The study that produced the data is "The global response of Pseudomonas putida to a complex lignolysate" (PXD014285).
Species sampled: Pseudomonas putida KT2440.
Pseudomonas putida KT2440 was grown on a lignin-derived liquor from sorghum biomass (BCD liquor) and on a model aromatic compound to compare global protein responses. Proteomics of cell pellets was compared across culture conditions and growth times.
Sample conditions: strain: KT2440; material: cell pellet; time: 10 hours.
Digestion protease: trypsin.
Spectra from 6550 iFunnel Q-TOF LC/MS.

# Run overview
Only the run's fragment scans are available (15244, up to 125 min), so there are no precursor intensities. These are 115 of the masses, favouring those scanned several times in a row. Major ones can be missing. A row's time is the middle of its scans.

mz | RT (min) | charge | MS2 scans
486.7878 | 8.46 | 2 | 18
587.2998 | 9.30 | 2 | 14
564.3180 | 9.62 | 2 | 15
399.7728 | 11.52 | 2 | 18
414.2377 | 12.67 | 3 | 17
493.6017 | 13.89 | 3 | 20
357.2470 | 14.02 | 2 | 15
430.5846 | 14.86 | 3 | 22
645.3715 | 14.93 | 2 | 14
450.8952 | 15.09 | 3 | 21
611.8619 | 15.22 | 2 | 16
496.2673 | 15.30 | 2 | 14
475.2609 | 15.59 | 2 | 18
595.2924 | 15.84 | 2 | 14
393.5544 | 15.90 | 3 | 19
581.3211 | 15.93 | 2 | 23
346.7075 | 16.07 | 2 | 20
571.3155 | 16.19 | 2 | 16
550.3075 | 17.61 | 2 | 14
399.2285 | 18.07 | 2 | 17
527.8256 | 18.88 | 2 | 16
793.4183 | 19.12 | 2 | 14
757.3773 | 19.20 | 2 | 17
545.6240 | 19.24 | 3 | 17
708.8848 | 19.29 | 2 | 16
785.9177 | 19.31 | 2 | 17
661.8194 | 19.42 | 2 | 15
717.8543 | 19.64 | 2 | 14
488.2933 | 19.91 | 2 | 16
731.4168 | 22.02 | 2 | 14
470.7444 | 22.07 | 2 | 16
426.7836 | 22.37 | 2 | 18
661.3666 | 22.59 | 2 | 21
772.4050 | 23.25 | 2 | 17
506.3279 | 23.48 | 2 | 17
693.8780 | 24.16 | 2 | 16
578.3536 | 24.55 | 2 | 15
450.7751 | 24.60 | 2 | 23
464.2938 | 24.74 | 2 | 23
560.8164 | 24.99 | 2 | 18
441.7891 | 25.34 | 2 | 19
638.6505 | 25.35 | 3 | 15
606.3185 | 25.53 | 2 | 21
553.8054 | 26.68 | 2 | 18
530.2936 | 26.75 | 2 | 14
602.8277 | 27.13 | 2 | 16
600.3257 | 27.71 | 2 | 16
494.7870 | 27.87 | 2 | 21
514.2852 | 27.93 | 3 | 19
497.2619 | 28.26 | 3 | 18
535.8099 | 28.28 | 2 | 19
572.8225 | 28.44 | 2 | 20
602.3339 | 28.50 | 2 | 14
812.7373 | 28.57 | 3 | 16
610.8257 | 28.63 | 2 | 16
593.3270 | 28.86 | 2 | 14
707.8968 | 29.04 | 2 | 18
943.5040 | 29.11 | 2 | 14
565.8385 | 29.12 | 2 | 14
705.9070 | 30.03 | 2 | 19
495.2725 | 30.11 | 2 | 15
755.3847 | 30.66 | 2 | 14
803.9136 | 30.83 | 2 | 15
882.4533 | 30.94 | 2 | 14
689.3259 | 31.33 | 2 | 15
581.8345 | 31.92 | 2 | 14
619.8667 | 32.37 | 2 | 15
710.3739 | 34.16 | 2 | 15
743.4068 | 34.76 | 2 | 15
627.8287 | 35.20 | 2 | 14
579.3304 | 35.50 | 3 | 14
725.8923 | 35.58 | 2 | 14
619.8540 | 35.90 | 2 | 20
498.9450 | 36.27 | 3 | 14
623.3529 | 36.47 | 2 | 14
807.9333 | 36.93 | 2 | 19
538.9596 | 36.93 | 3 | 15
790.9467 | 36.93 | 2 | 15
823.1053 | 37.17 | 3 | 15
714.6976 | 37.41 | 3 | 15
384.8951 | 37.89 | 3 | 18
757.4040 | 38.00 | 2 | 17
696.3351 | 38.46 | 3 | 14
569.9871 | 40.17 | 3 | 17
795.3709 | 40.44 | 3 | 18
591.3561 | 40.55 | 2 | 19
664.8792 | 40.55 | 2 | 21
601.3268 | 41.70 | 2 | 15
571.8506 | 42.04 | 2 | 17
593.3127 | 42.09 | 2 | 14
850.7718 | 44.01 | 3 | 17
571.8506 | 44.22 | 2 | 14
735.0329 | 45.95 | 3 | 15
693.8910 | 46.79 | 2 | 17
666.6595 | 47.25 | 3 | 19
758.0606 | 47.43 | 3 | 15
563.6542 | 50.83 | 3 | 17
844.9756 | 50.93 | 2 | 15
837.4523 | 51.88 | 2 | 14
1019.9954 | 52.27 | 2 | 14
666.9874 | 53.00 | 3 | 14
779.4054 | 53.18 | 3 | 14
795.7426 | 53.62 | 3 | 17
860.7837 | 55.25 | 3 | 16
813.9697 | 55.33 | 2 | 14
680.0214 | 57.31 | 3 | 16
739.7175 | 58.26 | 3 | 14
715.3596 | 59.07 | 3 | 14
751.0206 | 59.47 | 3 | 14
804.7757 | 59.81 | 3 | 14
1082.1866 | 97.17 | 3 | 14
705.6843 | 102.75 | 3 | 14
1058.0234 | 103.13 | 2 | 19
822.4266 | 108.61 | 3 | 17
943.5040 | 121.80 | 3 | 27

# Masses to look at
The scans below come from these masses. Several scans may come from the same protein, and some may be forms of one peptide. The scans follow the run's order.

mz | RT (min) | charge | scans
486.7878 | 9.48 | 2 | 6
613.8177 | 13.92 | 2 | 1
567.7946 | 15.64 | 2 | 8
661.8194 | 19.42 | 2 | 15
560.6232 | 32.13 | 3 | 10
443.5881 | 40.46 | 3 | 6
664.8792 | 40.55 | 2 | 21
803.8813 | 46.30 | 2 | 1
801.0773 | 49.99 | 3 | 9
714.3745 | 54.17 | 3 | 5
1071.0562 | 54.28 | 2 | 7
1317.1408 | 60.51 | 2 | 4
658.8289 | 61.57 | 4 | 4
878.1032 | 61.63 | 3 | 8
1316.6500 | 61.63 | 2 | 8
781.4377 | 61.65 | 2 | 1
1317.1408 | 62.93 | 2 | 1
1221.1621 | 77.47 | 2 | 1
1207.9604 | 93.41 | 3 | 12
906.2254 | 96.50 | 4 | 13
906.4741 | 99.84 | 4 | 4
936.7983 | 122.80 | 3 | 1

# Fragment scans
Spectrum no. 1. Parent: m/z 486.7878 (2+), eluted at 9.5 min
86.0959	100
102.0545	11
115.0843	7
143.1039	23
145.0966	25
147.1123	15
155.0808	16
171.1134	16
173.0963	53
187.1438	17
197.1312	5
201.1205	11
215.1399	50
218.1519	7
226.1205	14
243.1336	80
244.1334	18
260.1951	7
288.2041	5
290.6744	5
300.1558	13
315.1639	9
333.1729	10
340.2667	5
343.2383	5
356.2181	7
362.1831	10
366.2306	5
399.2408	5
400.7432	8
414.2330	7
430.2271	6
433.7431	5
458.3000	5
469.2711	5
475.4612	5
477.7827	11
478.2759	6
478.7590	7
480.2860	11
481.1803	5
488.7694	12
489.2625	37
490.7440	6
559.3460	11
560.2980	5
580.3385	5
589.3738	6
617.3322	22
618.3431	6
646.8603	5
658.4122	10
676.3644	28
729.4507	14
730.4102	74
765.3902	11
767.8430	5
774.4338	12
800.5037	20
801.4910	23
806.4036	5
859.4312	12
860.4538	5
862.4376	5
Fragment matches: immonium L/I (86.0959), a2 (145.0966), b3 (244.1334), b2-H2O (155.0808), y1 (147.1123), b3-H2O (226.1205), y7 (729.4507), int VAE (300.1558), parent-H2O++ (477.7827), y5 (559.3460), immonium E (102.0545), y6 (658.4122), b4 (315.1639), y8++ (400.7432), y2 (260.1951), y7-H2O++ (356.2181), b5 (414.2330), parent-NH3++ (478.2759)
Sequence: ATAAVVAELK
How sure: 99%

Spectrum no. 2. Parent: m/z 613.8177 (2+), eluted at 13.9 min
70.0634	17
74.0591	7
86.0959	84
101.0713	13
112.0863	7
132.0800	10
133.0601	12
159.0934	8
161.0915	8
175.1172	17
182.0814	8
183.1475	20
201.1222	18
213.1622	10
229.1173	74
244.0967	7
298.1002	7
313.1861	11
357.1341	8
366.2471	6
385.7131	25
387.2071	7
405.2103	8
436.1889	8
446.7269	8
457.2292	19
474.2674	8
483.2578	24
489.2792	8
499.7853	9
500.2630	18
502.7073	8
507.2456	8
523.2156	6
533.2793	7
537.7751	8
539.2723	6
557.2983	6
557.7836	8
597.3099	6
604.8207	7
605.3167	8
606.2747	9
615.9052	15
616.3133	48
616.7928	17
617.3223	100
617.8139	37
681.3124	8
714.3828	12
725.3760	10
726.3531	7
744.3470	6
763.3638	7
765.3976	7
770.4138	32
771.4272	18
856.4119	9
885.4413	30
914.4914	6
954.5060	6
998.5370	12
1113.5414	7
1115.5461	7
Fragment matches: immonium L/I (86.0959), b2 (229.1173), y6 (770.4138), y7 (885.4413), y6++ (385.7131), b4 (457.2292), a2 (201.1222), y1 (175.1172), immonium P (70.0634), immonium Q (101.0713), y8 (998.5370), parent-NH3++ (605.3167), parent-H2O++ (604.8207), immonium R-NH3 (112.0863), y9 (1113.5414)
Sequence: IDIDPQQLER
How sure: 99%

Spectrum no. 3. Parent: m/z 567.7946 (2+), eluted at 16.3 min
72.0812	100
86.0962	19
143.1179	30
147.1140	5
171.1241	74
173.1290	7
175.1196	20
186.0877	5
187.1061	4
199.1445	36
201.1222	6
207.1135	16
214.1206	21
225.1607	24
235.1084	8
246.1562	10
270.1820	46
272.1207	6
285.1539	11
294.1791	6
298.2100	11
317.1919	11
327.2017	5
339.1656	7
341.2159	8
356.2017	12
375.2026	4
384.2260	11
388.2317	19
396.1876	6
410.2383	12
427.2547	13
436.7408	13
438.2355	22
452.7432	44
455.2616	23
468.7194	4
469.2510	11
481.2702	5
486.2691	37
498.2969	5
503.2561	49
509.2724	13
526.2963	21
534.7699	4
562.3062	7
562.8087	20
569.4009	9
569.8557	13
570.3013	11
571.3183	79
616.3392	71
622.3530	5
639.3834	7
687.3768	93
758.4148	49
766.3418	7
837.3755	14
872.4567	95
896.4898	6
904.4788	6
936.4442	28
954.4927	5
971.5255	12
Fragment matches: immonium V (72.0812), b2 (199.1445), y8 (936.4442), y7 (837.3755), b3 (298.2100), y6 (766.3418), y1 (147.1140), y8++ (468.7194), y3 (375.2026)
Sequence: VVVADFEPMK
How sure: 98%

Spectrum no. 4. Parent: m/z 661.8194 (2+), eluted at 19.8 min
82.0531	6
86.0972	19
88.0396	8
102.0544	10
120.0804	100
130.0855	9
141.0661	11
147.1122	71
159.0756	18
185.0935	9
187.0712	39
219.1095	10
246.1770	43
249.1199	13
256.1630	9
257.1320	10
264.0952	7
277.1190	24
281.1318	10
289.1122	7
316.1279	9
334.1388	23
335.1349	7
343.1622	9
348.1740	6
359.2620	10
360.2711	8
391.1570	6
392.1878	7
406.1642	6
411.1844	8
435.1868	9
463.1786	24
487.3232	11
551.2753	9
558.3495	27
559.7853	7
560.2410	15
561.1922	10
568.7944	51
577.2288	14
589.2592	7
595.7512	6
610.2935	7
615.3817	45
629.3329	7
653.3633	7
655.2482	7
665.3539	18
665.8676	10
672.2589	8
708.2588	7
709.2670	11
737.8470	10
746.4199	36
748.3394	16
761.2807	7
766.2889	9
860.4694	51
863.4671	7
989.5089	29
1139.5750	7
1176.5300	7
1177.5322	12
Fragment matches: immonium F (120.0804), y1 (147.1122), y8 (860.4694), y10++ (568.7944), y6 (615.3817), y2 (246.1770), b2 (187.0712), y7 (746.4199), y9 (989.5089), b4 (463.1786), int FE (277.1190), b3 (334.1388), immonium L/I (86.0972), a2 (159.0756), b5 (577.2288), y4 (487.3232), immonium E (102.0544), y3 (359.2620), a4 (435.1868), b3-H2O (316.1279), y1-NH3 (130.0855), a1 (88.0396), y10-H2O++ (559.7853), b6 (708.2588), b11 (1176.5300), int FEN (391.1570)
Sequence: DAFENMGAQLVK
How sure: 99%

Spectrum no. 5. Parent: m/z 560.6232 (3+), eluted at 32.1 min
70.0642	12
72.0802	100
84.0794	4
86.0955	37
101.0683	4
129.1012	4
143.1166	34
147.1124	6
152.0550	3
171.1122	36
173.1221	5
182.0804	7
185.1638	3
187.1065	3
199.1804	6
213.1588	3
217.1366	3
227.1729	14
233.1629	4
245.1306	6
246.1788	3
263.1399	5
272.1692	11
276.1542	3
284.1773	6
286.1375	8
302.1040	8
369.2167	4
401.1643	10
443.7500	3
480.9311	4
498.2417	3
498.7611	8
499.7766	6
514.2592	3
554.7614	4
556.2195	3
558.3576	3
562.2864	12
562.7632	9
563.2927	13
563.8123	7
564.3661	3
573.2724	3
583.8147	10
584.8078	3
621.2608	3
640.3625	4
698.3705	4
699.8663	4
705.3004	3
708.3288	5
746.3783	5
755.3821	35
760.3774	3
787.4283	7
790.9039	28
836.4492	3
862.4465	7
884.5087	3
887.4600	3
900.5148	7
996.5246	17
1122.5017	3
Fragment matches: immonium V (72.0802), immonium L/I (86.0955), b2 (171.1122), y13++ (755.3821), a2 (143.1166), y14++ (790.9039), y8 (996.5246), immonium P (70.0642), y10++ (583.8147), b4 (401.1643), y8++ (498.7611), b3 (286.1375), y1 (147.1124), int LM (245.1306), y13-H2O++ (746.3783), immonium K-NH3 (84.0794), y11++ (640.3625), y1-H2O (129.1012), int LM-CO (217.1366), y2 (276.1542)
Sequence: VADDLGIPHELMLEK
How sure: 99%

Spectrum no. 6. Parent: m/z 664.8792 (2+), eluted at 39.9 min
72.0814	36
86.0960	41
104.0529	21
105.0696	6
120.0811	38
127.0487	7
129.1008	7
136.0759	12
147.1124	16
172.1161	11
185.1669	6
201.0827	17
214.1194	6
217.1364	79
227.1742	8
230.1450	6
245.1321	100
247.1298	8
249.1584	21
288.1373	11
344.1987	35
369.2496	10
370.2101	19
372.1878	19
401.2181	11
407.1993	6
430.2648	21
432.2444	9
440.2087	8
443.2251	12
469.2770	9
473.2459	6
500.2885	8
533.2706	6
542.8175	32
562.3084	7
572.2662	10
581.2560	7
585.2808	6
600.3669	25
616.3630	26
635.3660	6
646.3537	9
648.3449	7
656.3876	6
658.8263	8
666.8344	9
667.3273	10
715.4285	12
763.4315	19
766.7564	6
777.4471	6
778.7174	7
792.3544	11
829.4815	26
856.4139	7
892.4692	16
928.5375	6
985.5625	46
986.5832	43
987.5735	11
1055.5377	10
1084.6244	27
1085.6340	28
Fragment matches: b2 (245.1321), a2 (217.1364), y10 (985.5625), immonium L/I (86.0960), immonium V (72.0814), b3 (344.1987), y11++ (542.8175), y11 iso1 (1085.6340), y11 (1084.6244), y8 (829.4815), y6 (616.3630), immonium M (104.0529), y1 (147.1124), y7 (715.4285), b4 (401.2181), int LVGV (369.2496), y4 (432.2444), b5 (500.2885), y1-H2O (129.1008), int VN (214.1194), y9 (928.5375)
Sequence: MLVGVNVLADAVK
How sure: 99%

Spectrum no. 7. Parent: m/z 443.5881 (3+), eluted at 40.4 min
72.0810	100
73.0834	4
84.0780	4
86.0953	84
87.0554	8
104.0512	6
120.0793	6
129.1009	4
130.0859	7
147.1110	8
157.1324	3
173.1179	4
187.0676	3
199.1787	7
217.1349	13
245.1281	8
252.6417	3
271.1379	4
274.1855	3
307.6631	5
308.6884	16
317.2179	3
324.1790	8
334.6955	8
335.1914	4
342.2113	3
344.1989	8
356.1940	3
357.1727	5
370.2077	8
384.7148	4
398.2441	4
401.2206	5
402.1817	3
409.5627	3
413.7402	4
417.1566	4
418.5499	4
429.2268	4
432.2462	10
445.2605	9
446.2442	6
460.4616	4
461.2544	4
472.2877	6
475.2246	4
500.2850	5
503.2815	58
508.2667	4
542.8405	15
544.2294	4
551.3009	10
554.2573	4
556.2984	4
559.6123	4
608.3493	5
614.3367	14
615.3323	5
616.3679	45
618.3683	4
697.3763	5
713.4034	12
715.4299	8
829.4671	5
The same neutral mass as scan 6, at another charge and at about the same time. Recurring here: that scan's b3, b4, b5, y1, y4, y6, y7 and y8.
Fragment matches: immonium V (72.0810), immonium L/I (86.0953), y5 (503.2815), y6 (616.3679), y6++ (308.6884), b6 (614.3367), a2 (217.1349), b7 (713.4034), y4 (432.2462), int VGVN (370.2077), immonium N (87.0554), b3 (344.1989), y7 (715.4299), y1 (147.1110), b2 (245.1281), y1-NH3 (130.0859), immonium M (104.0512), b5 (500.2850), y8 (829.4671), b4 (401.2206), immonium V iso1 (73.0834), int GVN (271.1379), y1-H2O (129.1009), y3 (317.2179)
Sequence: MLVGVNVLADAVK
How sure: 99%

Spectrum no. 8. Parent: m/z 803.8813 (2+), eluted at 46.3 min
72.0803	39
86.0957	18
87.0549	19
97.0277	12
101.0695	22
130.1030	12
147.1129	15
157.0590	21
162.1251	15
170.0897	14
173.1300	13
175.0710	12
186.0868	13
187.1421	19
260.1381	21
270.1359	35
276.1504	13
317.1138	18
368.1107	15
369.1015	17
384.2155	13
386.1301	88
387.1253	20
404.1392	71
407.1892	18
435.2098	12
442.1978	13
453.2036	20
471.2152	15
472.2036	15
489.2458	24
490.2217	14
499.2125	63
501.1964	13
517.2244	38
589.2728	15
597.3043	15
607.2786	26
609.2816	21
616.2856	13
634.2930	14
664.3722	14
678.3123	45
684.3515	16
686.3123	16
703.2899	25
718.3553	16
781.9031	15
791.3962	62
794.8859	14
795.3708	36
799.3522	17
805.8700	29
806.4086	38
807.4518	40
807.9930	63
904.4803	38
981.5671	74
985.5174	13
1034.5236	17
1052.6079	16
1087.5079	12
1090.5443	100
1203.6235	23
Fragment matches: y10 (1090.5443), b4-H2O (386.1301), b4 (404.1392), b5-H2O (499.2125), y7 (791.3962), y6 (678.3123), y8 (904.4803), b5 (517.2244), parent-NH3++ (795.3708), y5 (607.2786), b7 (703.2899), y11 (1203.6235), immonium N (87.0549), immonium L/I (86.0957), b8-NH3 (799.3522), y1 (147.1129), parent-H2O++ (794.8859), a2 (175.0710)
Sequence: SDNSIGEIIAEAMEK
How sure: 99%

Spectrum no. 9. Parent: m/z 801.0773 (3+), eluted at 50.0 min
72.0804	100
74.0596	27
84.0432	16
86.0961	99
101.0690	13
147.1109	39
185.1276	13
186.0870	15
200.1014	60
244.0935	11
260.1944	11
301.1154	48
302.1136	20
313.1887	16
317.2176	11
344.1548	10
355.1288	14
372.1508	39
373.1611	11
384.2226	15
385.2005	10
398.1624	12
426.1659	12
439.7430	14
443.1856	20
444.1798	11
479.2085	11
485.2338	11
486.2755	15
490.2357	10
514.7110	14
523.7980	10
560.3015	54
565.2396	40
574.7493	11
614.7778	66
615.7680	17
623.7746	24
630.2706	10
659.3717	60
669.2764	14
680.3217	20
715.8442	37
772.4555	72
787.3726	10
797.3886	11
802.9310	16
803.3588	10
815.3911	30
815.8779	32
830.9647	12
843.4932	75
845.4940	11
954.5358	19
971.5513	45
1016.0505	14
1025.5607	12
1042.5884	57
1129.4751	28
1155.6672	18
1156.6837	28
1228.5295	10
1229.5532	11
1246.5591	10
Fragment matches: immonium V (72.0804), immonium L/I (86.0961), y8 (843.4932), y7 (772.4555), y6 (659.3717), int AQ (200.1014), y10 (1042.5884), y5 (560.3015), b3 (301.1154), y9 (971.5513), b4 (372.1508), y1 (147.1109), b13-H2O (1129.4751), y1++ (74.0596), b5 (443.1856), y9-NH3 (954.5358), y11 (1155.6672), immonium E-H2O (84.0432), int LAQ (313.1887), int LAQA (384.2226), b2 (186.0870), y9++ (486.2755), b4-NH3 (355.1288), int LA (185.1276), b5-NH3 (426.1659), y10-NH3 (1025.5607), y3 (317.2176), y2 (260.1944), int NE (244.0935), b14-H2O (1228.5295), a4 (344.1548), b14 (1246.5591)
Sequence: ANDAAGDGTTTATVLAQAIVNEGLK
How sure: 99%

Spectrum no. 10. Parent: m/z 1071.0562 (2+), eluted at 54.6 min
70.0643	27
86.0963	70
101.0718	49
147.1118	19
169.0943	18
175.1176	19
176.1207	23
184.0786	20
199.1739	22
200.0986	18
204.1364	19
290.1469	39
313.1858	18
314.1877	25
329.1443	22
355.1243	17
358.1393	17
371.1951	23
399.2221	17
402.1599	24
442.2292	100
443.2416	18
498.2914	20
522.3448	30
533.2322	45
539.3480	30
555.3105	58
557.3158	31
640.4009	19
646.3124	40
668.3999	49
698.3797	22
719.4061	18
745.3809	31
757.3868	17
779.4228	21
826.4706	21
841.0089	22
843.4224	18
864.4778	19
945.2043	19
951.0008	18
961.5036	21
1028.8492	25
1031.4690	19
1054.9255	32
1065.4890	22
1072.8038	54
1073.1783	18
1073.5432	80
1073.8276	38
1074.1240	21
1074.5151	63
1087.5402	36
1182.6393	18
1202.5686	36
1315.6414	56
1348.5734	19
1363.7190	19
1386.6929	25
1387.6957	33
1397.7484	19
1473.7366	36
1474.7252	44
Fragment matches: b4 (442.2292), immonium L/I (86.0963), b5 (555.3105), y11 (1315.6414), b6 (668.3999), immonium Q (101.0718), y4 (533.2322), y5 (646.3124), y2 (290.1469), y10 (1202.5686), y13 (1473.7366), y9 (1087.5402), y12 iso1 (1387.6957), y6 (745.3809), y12 (1386.6929), y3-NH3 (402.1599), b3 (371.1951), int EQA (329.1443), b8 (826.4706), y1 (175.1176), a6 (640.4009), int QAI (313.1858)
Sequence: LEQAILSALDDVQVLNEDR
How sure: 99%

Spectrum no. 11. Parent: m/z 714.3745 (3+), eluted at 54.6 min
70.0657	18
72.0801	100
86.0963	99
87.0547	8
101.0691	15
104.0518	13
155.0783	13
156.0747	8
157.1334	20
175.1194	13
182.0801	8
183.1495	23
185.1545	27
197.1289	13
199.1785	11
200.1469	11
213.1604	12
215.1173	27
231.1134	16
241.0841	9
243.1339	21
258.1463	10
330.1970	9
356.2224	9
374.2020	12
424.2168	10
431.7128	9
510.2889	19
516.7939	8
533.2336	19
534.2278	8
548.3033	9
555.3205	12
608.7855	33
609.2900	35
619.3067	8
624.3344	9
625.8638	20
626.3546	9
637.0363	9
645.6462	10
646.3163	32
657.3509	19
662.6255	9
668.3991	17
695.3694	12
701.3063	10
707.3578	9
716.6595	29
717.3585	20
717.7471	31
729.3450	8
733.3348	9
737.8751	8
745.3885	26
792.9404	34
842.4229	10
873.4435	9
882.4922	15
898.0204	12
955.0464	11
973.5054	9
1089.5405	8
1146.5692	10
The same neutral mass as scan 10, in a different charge state and at about the same time. Shared peaks include that scan's b5, b6, y1, y4, y5 and y6.
Fragment matches: immonium V (72.0801), immonium L/I (86.0963), y5 (646.3163), y6 (745.3885), b2 (243.1339), y4 (533.2336), b6 (668.3991), y1 (175.1194), b5 (555.3205), b4-H2O (424.2168), y7 (873.4435), immonium N (87.0547)
Sequence: LEQAILSALDDVQVLNEDR
How sure: 90%

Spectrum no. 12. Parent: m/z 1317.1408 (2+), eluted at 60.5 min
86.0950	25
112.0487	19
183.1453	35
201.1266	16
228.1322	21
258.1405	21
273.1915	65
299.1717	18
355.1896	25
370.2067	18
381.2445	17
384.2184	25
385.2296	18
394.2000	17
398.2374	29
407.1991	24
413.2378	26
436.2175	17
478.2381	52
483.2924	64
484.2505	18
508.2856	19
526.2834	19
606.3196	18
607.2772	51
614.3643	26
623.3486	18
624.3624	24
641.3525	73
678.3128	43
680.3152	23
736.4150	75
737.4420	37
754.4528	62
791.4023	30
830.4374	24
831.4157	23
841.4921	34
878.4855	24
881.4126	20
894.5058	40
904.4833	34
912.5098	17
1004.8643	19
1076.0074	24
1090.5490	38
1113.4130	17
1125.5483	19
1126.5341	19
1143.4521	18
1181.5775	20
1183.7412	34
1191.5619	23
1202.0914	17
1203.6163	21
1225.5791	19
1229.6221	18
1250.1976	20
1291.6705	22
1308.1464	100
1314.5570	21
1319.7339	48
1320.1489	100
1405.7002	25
Compared with scan 8, this peptide measures about 1026.52 Da heavier. Shared peaks include scan 8's y5, y6, y7, y8, y10 and y11.
Fragment matches: parent-H2O++ (1308.1464), b7 (641.3525), b5 (483.2924), b8 (754.4528), y4 (478.2381), y5 (607.2772), y6 (678.3128), b10-H2O (894.5058), y10 (1090.5490), b9 (841.4921), y8 (904.4833), y7 (791.4023), int IGEI (413.2378), y13 (1405.7002), immonium L/I (86.0950), b4 (384.2184), y21++ (1076.0074), y3 (407.1991), y11 (1203.6163), y2-H2O (258.1405), y22++ (1125.5483), b7-H2O (623.3486), int AQV (299.1717), b10 (912.5098)
Sequence: AIAQVGTISANSDN[Deamidated]SIGEIIAEAMEK
How sure: 85%
Also possible: AIAQVGTISAN[Deamidated]SDNSIGEIIAEAMEK (10%)
The site of the modification is ambiguous.

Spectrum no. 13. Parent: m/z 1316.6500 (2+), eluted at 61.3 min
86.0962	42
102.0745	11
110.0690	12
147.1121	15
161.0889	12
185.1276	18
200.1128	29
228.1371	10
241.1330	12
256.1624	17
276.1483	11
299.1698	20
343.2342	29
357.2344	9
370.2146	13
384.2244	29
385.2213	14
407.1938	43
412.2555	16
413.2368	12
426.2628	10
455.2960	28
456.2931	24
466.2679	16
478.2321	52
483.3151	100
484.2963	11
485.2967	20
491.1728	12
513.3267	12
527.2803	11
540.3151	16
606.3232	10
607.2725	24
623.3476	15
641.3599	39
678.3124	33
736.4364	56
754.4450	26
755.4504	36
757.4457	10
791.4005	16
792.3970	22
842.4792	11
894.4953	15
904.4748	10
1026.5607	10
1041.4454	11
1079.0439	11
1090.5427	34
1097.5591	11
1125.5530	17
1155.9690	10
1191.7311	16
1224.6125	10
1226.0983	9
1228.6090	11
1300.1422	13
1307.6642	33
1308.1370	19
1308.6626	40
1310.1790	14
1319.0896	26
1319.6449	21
Compared with scan 12, the neutral mass is about 0.98 Da lighter. Recurring here: that scan's b8, y3, y4, y5, y6, y7, y8 and y10.
Fragment matches: b8-H2O (736.4364), y4 (478.2321), y3 (407.1938), immonium L/I (86.0962), b7 (641.3599), y10 (1090.5427), parent-H2O++ (1307.6642), y6 (678.3124), b4 (384.2244), b8 (754.4450), y5 (607.2725), int AQV (299.1698), parent-NH3++ (1308.1370), b2 (185.1276), b3 (256.1624), int IAQV (412.2555), b5-NH3 (466.2679), b6 (540.3151), y7 (791.4005), b7-H2O (623.3476), y1 (147.1121), b10-H2O (894.4953), int IGEI (413.2368), b13 (1228.6090), y24++ (1224.6125), y8 (904.4748), b11 (1026.5607)
Sequence: AIAQVGTISANSDNSIGEIIAEAMEK
How sure: 99%

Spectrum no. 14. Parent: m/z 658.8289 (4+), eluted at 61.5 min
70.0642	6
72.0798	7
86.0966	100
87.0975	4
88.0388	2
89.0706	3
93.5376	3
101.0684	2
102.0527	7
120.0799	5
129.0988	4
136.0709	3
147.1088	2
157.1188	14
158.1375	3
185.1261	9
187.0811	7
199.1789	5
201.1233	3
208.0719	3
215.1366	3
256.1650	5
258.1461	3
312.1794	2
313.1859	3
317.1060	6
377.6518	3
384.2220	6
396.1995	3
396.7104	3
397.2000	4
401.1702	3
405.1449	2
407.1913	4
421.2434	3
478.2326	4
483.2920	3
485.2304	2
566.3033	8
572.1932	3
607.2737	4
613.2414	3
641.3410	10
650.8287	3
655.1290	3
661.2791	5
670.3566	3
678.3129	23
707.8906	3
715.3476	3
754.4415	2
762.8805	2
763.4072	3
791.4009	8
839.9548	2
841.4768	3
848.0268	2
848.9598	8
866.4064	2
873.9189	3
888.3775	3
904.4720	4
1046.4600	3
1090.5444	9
Same neutral mass as scan 13, in a different charge state and at about the same time. Shared peaks include scan 13's b8, y3, y4, y5, y6, y7, y8 and y10.
Fragment matches: immonium L/I (86.0966), y6 (678.3129), y10 (1090.5444), b2 (185.1261), y7 (791.4009), immonium V (72.0798), int NSD (317.1060), b4 (384.2220), b3 (256.1650), y6-NH3 (661.2791), y8 (904.4720), y3 (407.1913), y4 (478.2326), y5 (607.2737), y2-H2O (258.1461), b5 (483.2920), y7++ (396.1995), int TI (215.1366), int IS (201.1233), int IAQ (313.1859), b9 (841.4768), b8 (754.4415), immonium D (88.0388)
Sequence: AIAQVGTISANSDNSIGEIIAEAMEK
How sure: 99%

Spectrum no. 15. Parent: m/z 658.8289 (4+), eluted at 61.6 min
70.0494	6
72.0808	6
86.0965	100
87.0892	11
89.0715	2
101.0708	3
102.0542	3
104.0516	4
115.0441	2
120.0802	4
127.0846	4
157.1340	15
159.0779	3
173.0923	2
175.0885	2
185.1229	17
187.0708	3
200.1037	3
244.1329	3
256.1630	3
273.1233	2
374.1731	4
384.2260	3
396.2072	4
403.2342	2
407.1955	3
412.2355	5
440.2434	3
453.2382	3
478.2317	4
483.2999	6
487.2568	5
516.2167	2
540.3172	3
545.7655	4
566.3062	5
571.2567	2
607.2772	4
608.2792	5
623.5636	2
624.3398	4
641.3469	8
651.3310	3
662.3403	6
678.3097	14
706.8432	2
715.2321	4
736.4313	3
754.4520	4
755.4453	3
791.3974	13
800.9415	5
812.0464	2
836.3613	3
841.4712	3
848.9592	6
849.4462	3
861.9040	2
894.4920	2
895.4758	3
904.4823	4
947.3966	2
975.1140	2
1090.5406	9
The same precursor as scan 14 and at about the same time. The peaks in common include that scan's y3, y4, y5, y6, y7, y7++, y8 and y10.
Fragment matches: immonium L/I (86.0965), a2 (157.1340), y6 (678.3097), y7 (791.3974), y10 (1090.5406), immonium V (72.0808), b5 (483.2999), y7++ (396.2072), y4 (478.2317), b7-NH3 (624.3398), immonium M (104.0516), y5 (607.2772), b8 (754.4520), y10++ (545.7655), y8 (904.4823), y3 (407.1955), int GT (159.0779), int GE (187.0708), b3 (256.1630), b9 (841.4712), b8-H2O (736.4313), b6 (540.3172), b4 (384.2260), int AQ (200.1037), immonium E (102.0542), immonium Q (101.0708), b10-NH3 (895.4758), b10-H2O (894.4920)
Sequence: AIAQVGTISANSDNSIGEIIAEAMEK
How sure: 99%

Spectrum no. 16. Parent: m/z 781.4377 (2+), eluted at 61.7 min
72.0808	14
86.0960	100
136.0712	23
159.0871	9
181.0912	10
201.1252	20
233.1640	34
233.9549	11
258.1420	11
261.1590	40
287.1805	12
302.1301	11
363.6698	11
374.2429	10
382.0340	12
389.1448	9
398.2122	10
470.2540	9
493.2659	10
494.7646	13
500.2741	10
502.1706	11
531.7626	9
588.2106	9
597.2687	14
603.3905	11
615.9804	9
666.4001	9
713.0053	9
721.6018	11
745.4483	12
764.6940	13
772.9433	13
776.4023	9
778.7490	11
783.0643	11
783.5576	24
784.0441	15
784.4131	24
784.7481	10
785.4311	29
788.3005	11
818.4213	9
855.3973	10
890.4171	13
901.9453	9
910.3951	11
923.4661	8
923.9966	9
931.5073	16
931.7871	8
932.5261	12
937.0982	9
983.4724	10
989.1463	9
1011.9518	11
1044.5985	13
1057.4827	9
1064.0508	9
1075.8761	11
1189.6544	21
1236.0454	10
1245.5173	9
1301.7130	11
Fragment matches: immonium L/I (86.0960), b2 (261.1590), a2 (233.1640), y8 (931.5073), y9 (1044.5985), int ISG (258.1420), b3 (374.2429), y7 (818.4213)
Sequence: IFISGLLDITDNLK
How sure: 90%

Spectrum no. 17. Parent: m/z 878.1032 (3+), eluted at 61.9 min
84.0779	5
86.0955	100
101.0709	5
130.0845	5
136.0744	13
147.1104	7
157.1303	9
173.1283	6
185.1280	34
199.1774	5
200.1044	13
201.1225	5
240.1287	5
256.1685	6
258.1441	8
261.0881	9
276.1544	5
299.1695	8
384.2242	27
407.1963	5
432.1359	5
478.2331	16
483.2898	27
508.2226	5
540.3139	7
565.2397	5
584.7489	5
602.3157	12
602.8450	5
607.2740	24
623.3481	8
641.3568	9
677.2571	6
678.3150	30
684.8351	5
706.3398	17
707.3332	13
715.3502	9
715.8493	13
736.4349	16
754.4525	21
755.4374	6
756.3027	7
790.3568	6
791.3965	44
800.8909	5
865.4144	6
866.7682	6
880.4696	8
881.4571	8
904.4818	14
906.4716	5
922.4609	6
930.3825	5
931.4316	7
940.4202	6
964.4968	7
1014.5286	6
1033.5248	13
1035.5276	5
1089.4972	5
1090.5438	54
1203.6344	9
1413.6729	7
The same neutral mass as scan 14, in a different charge state and at about the same time. The peaks in common include scan 14's b8, y3, y4, y5, y6, y7, y8 and y10.
Fragment matches: immonium L/I (86.0955), y10 (1090.5438), y7 (791.3965), b2 (185.1280), y6 (678.3150), b4 (384.2242), b5 (483.2898), y5 (607.2740), b8 (754.4525), y4 (478.2331), b8-H2O (736.4349), y8 (904.4818), int AQ (200.1044), y9 (1033.5248), y11++ (602.3157), b7 (641.3568), y11 (1203.6344), int ME (261.0881), b7-H2O (623.3481), y2-H2O (258.1441), int AQV (299.1695), b6 (540.3139), y18-NH3++ (931.4316), y1 (147.1104), int IS-CO (173.1283), b3 (256.1685), y1-NH3 (130.0845), y2 (276.1544), immonium Q (101.0709), int IS (201.1225), y3 (407.1963)
Sequence: AIAQVGTISANSDNSIGEIIAEAMEK
How sure: 99%

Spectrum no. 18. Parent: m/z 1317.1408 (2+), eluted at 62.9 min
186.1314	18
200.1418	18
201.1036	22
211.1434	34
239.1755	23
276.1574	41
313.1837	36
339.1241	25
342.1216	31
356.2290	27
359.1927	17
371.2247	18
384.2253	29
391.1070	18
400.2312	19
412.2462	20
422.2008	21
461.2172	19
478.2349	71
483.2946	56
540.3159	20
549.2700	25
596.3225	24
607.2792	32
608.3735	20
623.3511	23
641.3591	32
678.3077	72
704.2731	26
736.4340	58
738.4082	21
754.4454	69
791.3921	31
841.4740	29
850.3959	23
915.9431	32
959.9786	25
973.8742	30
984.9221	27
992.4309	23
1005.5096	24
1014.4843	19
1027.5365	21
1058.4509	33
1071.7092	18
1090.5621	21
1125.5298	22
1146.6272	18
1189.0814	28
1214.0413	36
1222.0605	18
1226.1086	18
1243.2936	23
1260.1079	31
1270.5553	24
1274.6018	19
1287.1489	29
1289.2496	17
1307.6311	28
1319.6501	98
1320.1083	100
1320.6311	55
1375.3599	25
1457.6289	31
Same precursor as scan 12, but 2 min later. A modification may sit on another residue here, which would move the fragments between the two sites. Shared peaks include that scan's b8, b9, y4, y5, y6, y7, y10 and y22++.
Fragment matches: y6 (678.3077), y4 (478.2349), b8 (754.4454), b8-H2O (736.4340), b5 (483.2946), y2 (276.1574), y5 (607.2792), b7 (641.3591), y7 (791.3921), b4 (384.2253), b9 (841.4740), a4 (356.2290), b7-H2O (623.3511), y22++ (1125.5298), b11 (1027.5365), y10 (1090.5621), b6 (540.3159), int GTIS (359.1927)
Sequence: AIAQVGTISAN[Deamidated]SDNSIGEIIAEAMEK
How sure: 80%
Also possible: AIAQVGTISANSDN[Deamidated]SIGEIIAEAMEK (15%)
The site of the modification is ambiguous.

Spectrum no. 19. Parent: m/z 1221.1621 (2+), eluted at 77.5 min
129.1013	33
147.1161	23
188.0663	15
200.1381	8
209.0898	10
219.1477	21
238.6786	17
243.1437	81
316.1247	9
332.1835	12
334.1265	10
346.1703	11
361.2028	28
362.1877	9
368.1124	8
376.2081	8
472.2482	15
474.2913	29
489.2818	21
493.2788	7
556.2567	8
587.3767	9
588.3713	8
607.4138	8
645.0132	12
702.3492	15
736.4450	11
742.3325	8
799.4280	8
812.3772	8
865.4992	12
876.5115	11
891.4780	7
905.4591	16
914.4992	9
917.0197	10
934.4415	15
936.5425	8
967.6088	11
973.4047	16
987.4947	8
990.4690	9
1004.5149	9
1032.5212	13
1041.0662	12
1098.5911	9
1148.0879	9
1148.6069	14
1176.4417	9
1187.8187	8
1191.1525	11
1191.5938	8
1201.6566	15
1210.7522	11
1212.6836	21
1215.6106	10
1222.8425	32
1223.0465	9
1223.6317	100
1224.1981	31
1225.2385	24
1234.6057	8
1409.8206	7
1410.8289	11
Fragment matches: y1-H2O (129.1013), y4 (474.2913), y3 (361.2028), a2 (219.1477), b4 (489.2818), b4-NH3 (472.2482), b9 (1032.5212), b19++ (1041.0662), y9 (967.6088), y13 iso1 (1410.8289), a9 (1004.5149), y5 (587.3767), y13 (1409.8206)
Sequence: FVNKPDTMVAELEGPLLLLVDK
How sure: 90%

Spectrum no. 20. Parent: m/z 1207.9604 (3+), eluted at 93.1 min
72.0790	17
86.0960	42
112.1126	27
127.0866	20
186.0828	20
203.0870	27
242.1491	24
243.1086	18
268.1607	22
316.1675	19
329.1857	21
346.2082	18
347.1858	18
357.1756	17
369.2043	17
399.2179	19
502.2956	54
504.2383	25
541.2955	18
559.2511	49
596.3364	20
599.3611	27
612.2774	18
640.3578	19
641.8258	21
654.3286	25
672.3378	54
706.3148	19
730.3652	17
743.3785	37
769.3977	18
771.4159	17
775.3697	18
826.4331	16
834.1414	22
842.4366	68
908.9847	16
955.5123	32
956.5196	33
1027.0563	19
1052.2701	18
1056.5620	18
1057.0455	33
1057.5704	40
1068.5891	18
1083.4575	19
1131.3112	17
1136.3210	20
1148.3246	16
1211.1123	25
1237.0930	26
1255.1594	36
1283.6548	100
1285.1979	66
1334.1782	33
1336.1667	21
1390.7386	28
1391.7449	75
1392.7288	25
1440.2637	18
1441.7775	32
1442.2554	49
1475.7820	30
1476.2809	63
Fragment matches: y12 (1283.6548), b8 (842.4366), y29++ iso1 (1476.2809), y5 (502.2956), b6 (672.3378), b5 (559.2511), immonium L/I (86.0960), b7 (743.3785), y24++ (1255.1594), y26++ (1334.1782), b9 iso1 (956.5196), b9 (955.5123), y29++ (1475.7820), y27++ (1390.7386), b2 (203.0870), b6-H2O (654.3286), b3 (316.1675), y28++ (1440.2637), int GGQ (243.1086), b10 (1056.5620), immonium V (72.0790), int LQD (357.1756)
Sequence: AMLQDIAVLTGGQVISEEIGLSLETATLEHLGNAK
How sure: 90%

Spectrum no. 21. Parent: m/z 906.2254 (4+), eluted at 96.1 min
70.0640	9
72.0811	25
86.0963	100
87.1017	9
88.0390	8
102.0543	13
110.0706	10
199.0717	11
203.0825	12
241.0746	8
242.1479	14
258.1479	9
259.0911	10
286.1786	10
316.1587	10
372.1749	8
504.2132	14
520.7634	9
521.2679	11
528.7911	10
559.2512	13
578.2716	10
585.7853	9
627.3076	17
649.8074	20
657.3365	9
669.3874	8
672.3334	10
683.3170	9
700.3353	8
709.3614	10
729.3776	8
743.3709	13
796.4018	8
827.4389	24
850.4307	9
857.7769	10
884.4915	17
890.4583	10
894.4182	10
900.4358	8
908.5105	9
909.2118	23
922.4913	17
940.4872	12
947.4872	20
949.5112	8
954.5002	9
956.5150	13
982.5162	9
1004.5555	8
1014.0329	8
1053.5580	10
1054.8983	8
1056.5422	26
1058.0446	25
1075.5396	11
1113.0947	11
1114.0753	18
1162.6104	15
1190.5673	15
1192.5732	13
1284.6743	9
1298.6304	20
Same neutral mass as scan 20, at another charge, but 3 min later. Recurring here: scan 20's b2, b5, b6 and b7.
Fragment matches: immonium L/I (86.0963), y20++ (1056.5422), immonium V (72.0811), y16++ (827.4389), y22++ (1162.6104), b5 (559.2512), b7 (743.3709), immonium E (102.0543), b2 (203.0825), y21++ (1113.0947), b6 (672.3334), y10 (1053.5580), immonium H (110.0706), y9 (982.5162), immonium D (88.0390), int EEI (372.1749)
Sequence: AMLQDIAVLTGGQVISEEIGLSLETATLEHLGNAK
How sure: 90%
Apparently also in the isolation window: LPDEVELMIEELLDQPMTVVESGK, charge 3, m/z 905.45; its peaks: b6 (683.3170), b7 (796.4018), y8 (850.4307), y10 (1075.5396), y11 (1190.5673)

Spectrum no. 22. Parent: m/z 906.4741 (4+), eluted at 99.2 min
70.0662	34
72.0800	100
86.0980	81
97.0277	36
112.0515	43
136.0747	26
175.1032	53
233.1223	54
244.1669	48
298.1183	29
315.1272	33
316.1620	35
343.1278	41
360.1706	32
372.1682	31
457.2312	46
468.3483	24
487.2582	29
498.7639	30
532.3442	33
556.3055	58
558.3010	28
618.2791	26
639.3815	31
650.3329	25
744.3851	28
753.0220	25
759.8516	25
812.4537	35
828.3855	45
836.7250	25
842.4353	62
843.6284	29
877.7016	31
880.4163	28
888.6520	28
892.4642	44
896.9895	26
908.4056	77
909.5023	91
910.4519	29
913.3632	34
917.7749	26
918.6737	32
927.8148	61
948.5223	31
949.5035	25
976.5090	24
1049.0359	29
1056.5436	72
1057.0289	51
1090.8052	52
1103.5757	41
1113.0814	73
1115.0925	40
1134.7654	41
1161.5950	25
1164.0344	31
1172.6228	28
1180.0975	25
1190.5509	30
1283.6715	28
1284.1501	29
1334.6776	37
Fragment matches: immonium V (72.0800), immonium L/I (86.0980), y21++ (1113.0814), y20++ (1056.5436), b8 (842.4353), y27+++ (927.8148), y26++ (1334.6776), b3 (316.1620), y18++ (948.5223), y25++ (1284.1501), y12 (1283.6715)
Sequence: AMLQDIAVLTGGQ[Deamidated]VISEEIGLSLETATLEHLGNAK
How sure: 45%
Also possible: AMLQDIAVLTGGQVISEEIGLSLETATLEHLGNAK at M+1 (10%)
The extra dalton could be deamidation or an isotope peak.

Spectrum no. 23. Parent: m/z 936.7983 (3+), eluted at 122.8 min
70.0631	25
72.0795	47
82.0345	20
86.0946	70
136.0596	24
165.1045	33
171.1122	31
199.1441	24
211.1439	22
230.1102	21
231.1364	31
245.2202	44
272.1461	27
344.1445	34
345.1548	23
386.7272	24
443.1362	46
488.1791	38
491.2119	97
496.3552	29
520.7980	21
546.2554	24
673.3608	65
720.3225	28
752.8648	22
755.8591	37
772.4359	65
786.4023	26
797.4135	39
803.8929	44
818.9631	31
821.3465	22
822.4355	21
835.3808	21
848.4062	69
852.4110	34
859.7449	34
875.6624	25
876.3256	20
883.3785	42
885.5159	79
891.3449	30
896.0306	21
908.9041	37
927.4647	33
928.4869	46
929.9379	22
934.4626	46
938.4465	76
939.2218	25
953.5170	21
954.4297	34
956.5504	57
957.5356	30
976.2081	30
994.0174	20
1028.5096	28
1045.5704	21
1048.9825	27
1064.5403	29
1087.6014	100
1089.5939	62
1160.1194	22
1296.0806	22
Fragment matches: y9 (1087.6014), b4 (491.2119), y7 (885.5159), immonium L/I (86.0946), y6 (772.4359), y5 (673.3608), y8 (956.5504), immonium V (72.0795), b3 (344.1445), b6 (720.3225), immonium P (70.0631)
Sequence: DDLFQTPVDELFTTVMAIVQIQER
How sure: 85%

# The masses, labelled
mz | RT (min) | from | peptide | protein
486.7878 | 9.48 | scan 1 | ATAAVVAELK | groEL
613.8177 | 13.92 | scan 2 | IDIDPQQLER | gdhB
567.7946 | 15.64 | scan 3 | VVVADFEPMK | gdhB
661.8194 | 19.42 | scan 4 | DAFENMGAQLVK | groEL
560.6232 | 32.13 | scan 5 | VADDLGIPHELMLEK | petC
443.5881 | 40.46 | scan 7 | MLVGVNVLADAVK | groEL
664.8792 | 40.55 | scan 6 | MLVGVNVLADAVK | groEL
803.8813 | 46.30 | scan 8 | SDNSIGEIIAEAMEK | groEL
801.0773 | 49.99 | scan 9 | ANDAAGDGTTTATVLAQAIVNEGLK | groEL
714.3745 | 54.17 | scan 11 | LEQAILSALDDVQVLNEDR | gdhB
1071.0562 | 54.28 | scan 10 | LEQAILSALDDVQVLNEDR | gdhB
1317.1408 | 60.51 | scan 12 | AIAQVGTISANSDN[Deamidated]SIGEIIAEAMEK (site uncertain) | groEL
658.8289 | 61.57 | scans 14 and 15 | AIAQVGTISANSDNSIGEIIAEAMEK | groEL
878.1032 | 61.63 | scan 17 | AIAQVGTISANSDNSIGEIIAEAMEK | groEL
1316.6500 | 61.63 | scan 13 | AIAQVGTISANSDNSIGEIIAEAMEK | groEL
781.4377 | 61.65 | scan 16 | IFISGLLDITDNLK | gdhB
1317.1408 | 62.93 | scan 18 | AIAQVGTISAN[Deamidated]SDNSIGEIIAEAMEK (site uncertain) | groEL
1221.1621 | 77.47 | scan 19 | FVNKPDTMVAELEGPLLLLVDK | groEL
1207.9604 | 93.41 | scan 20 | AMLQDIAVLTGGQVISEEIGLSLETATLEHLGNAK | groEL
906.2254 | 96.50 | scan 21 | AMLQDIAVLTGGQVISEEIGLSLETATLEHLGNAK | groEL
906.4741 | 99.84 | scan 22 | AMLQDIAVLTGGQ[Deamidated]VISEEIGLSLETATLEHLGNAK (only a guess) | groEL, if the peptide is right
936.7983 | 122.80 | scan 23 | DDLFQTPVDELFTTVMAIVQIQER | -

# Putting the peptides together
- Scans 1, 4, 6, 7, 8, 9, 12, 13, 14, 15, 17, 18, 19, 20 and 21: 8 peptides of Chaperonin GroEL (groEL, Q88N55). These scans cover residues 16-28, 64-75, 81-105, 123-132, 143-168, 204-225 and 287-321 of its 546 residues. Scan 22 may belong here too.
- Scans 2, 3, 10, 11 and 16: 4 peptides of NAD-specific glutamate dehydrogenase (gdhB, Q88L55). These scans cover residues 187-196, 477-486, 728-746 and 879-892 of its 1621 residues.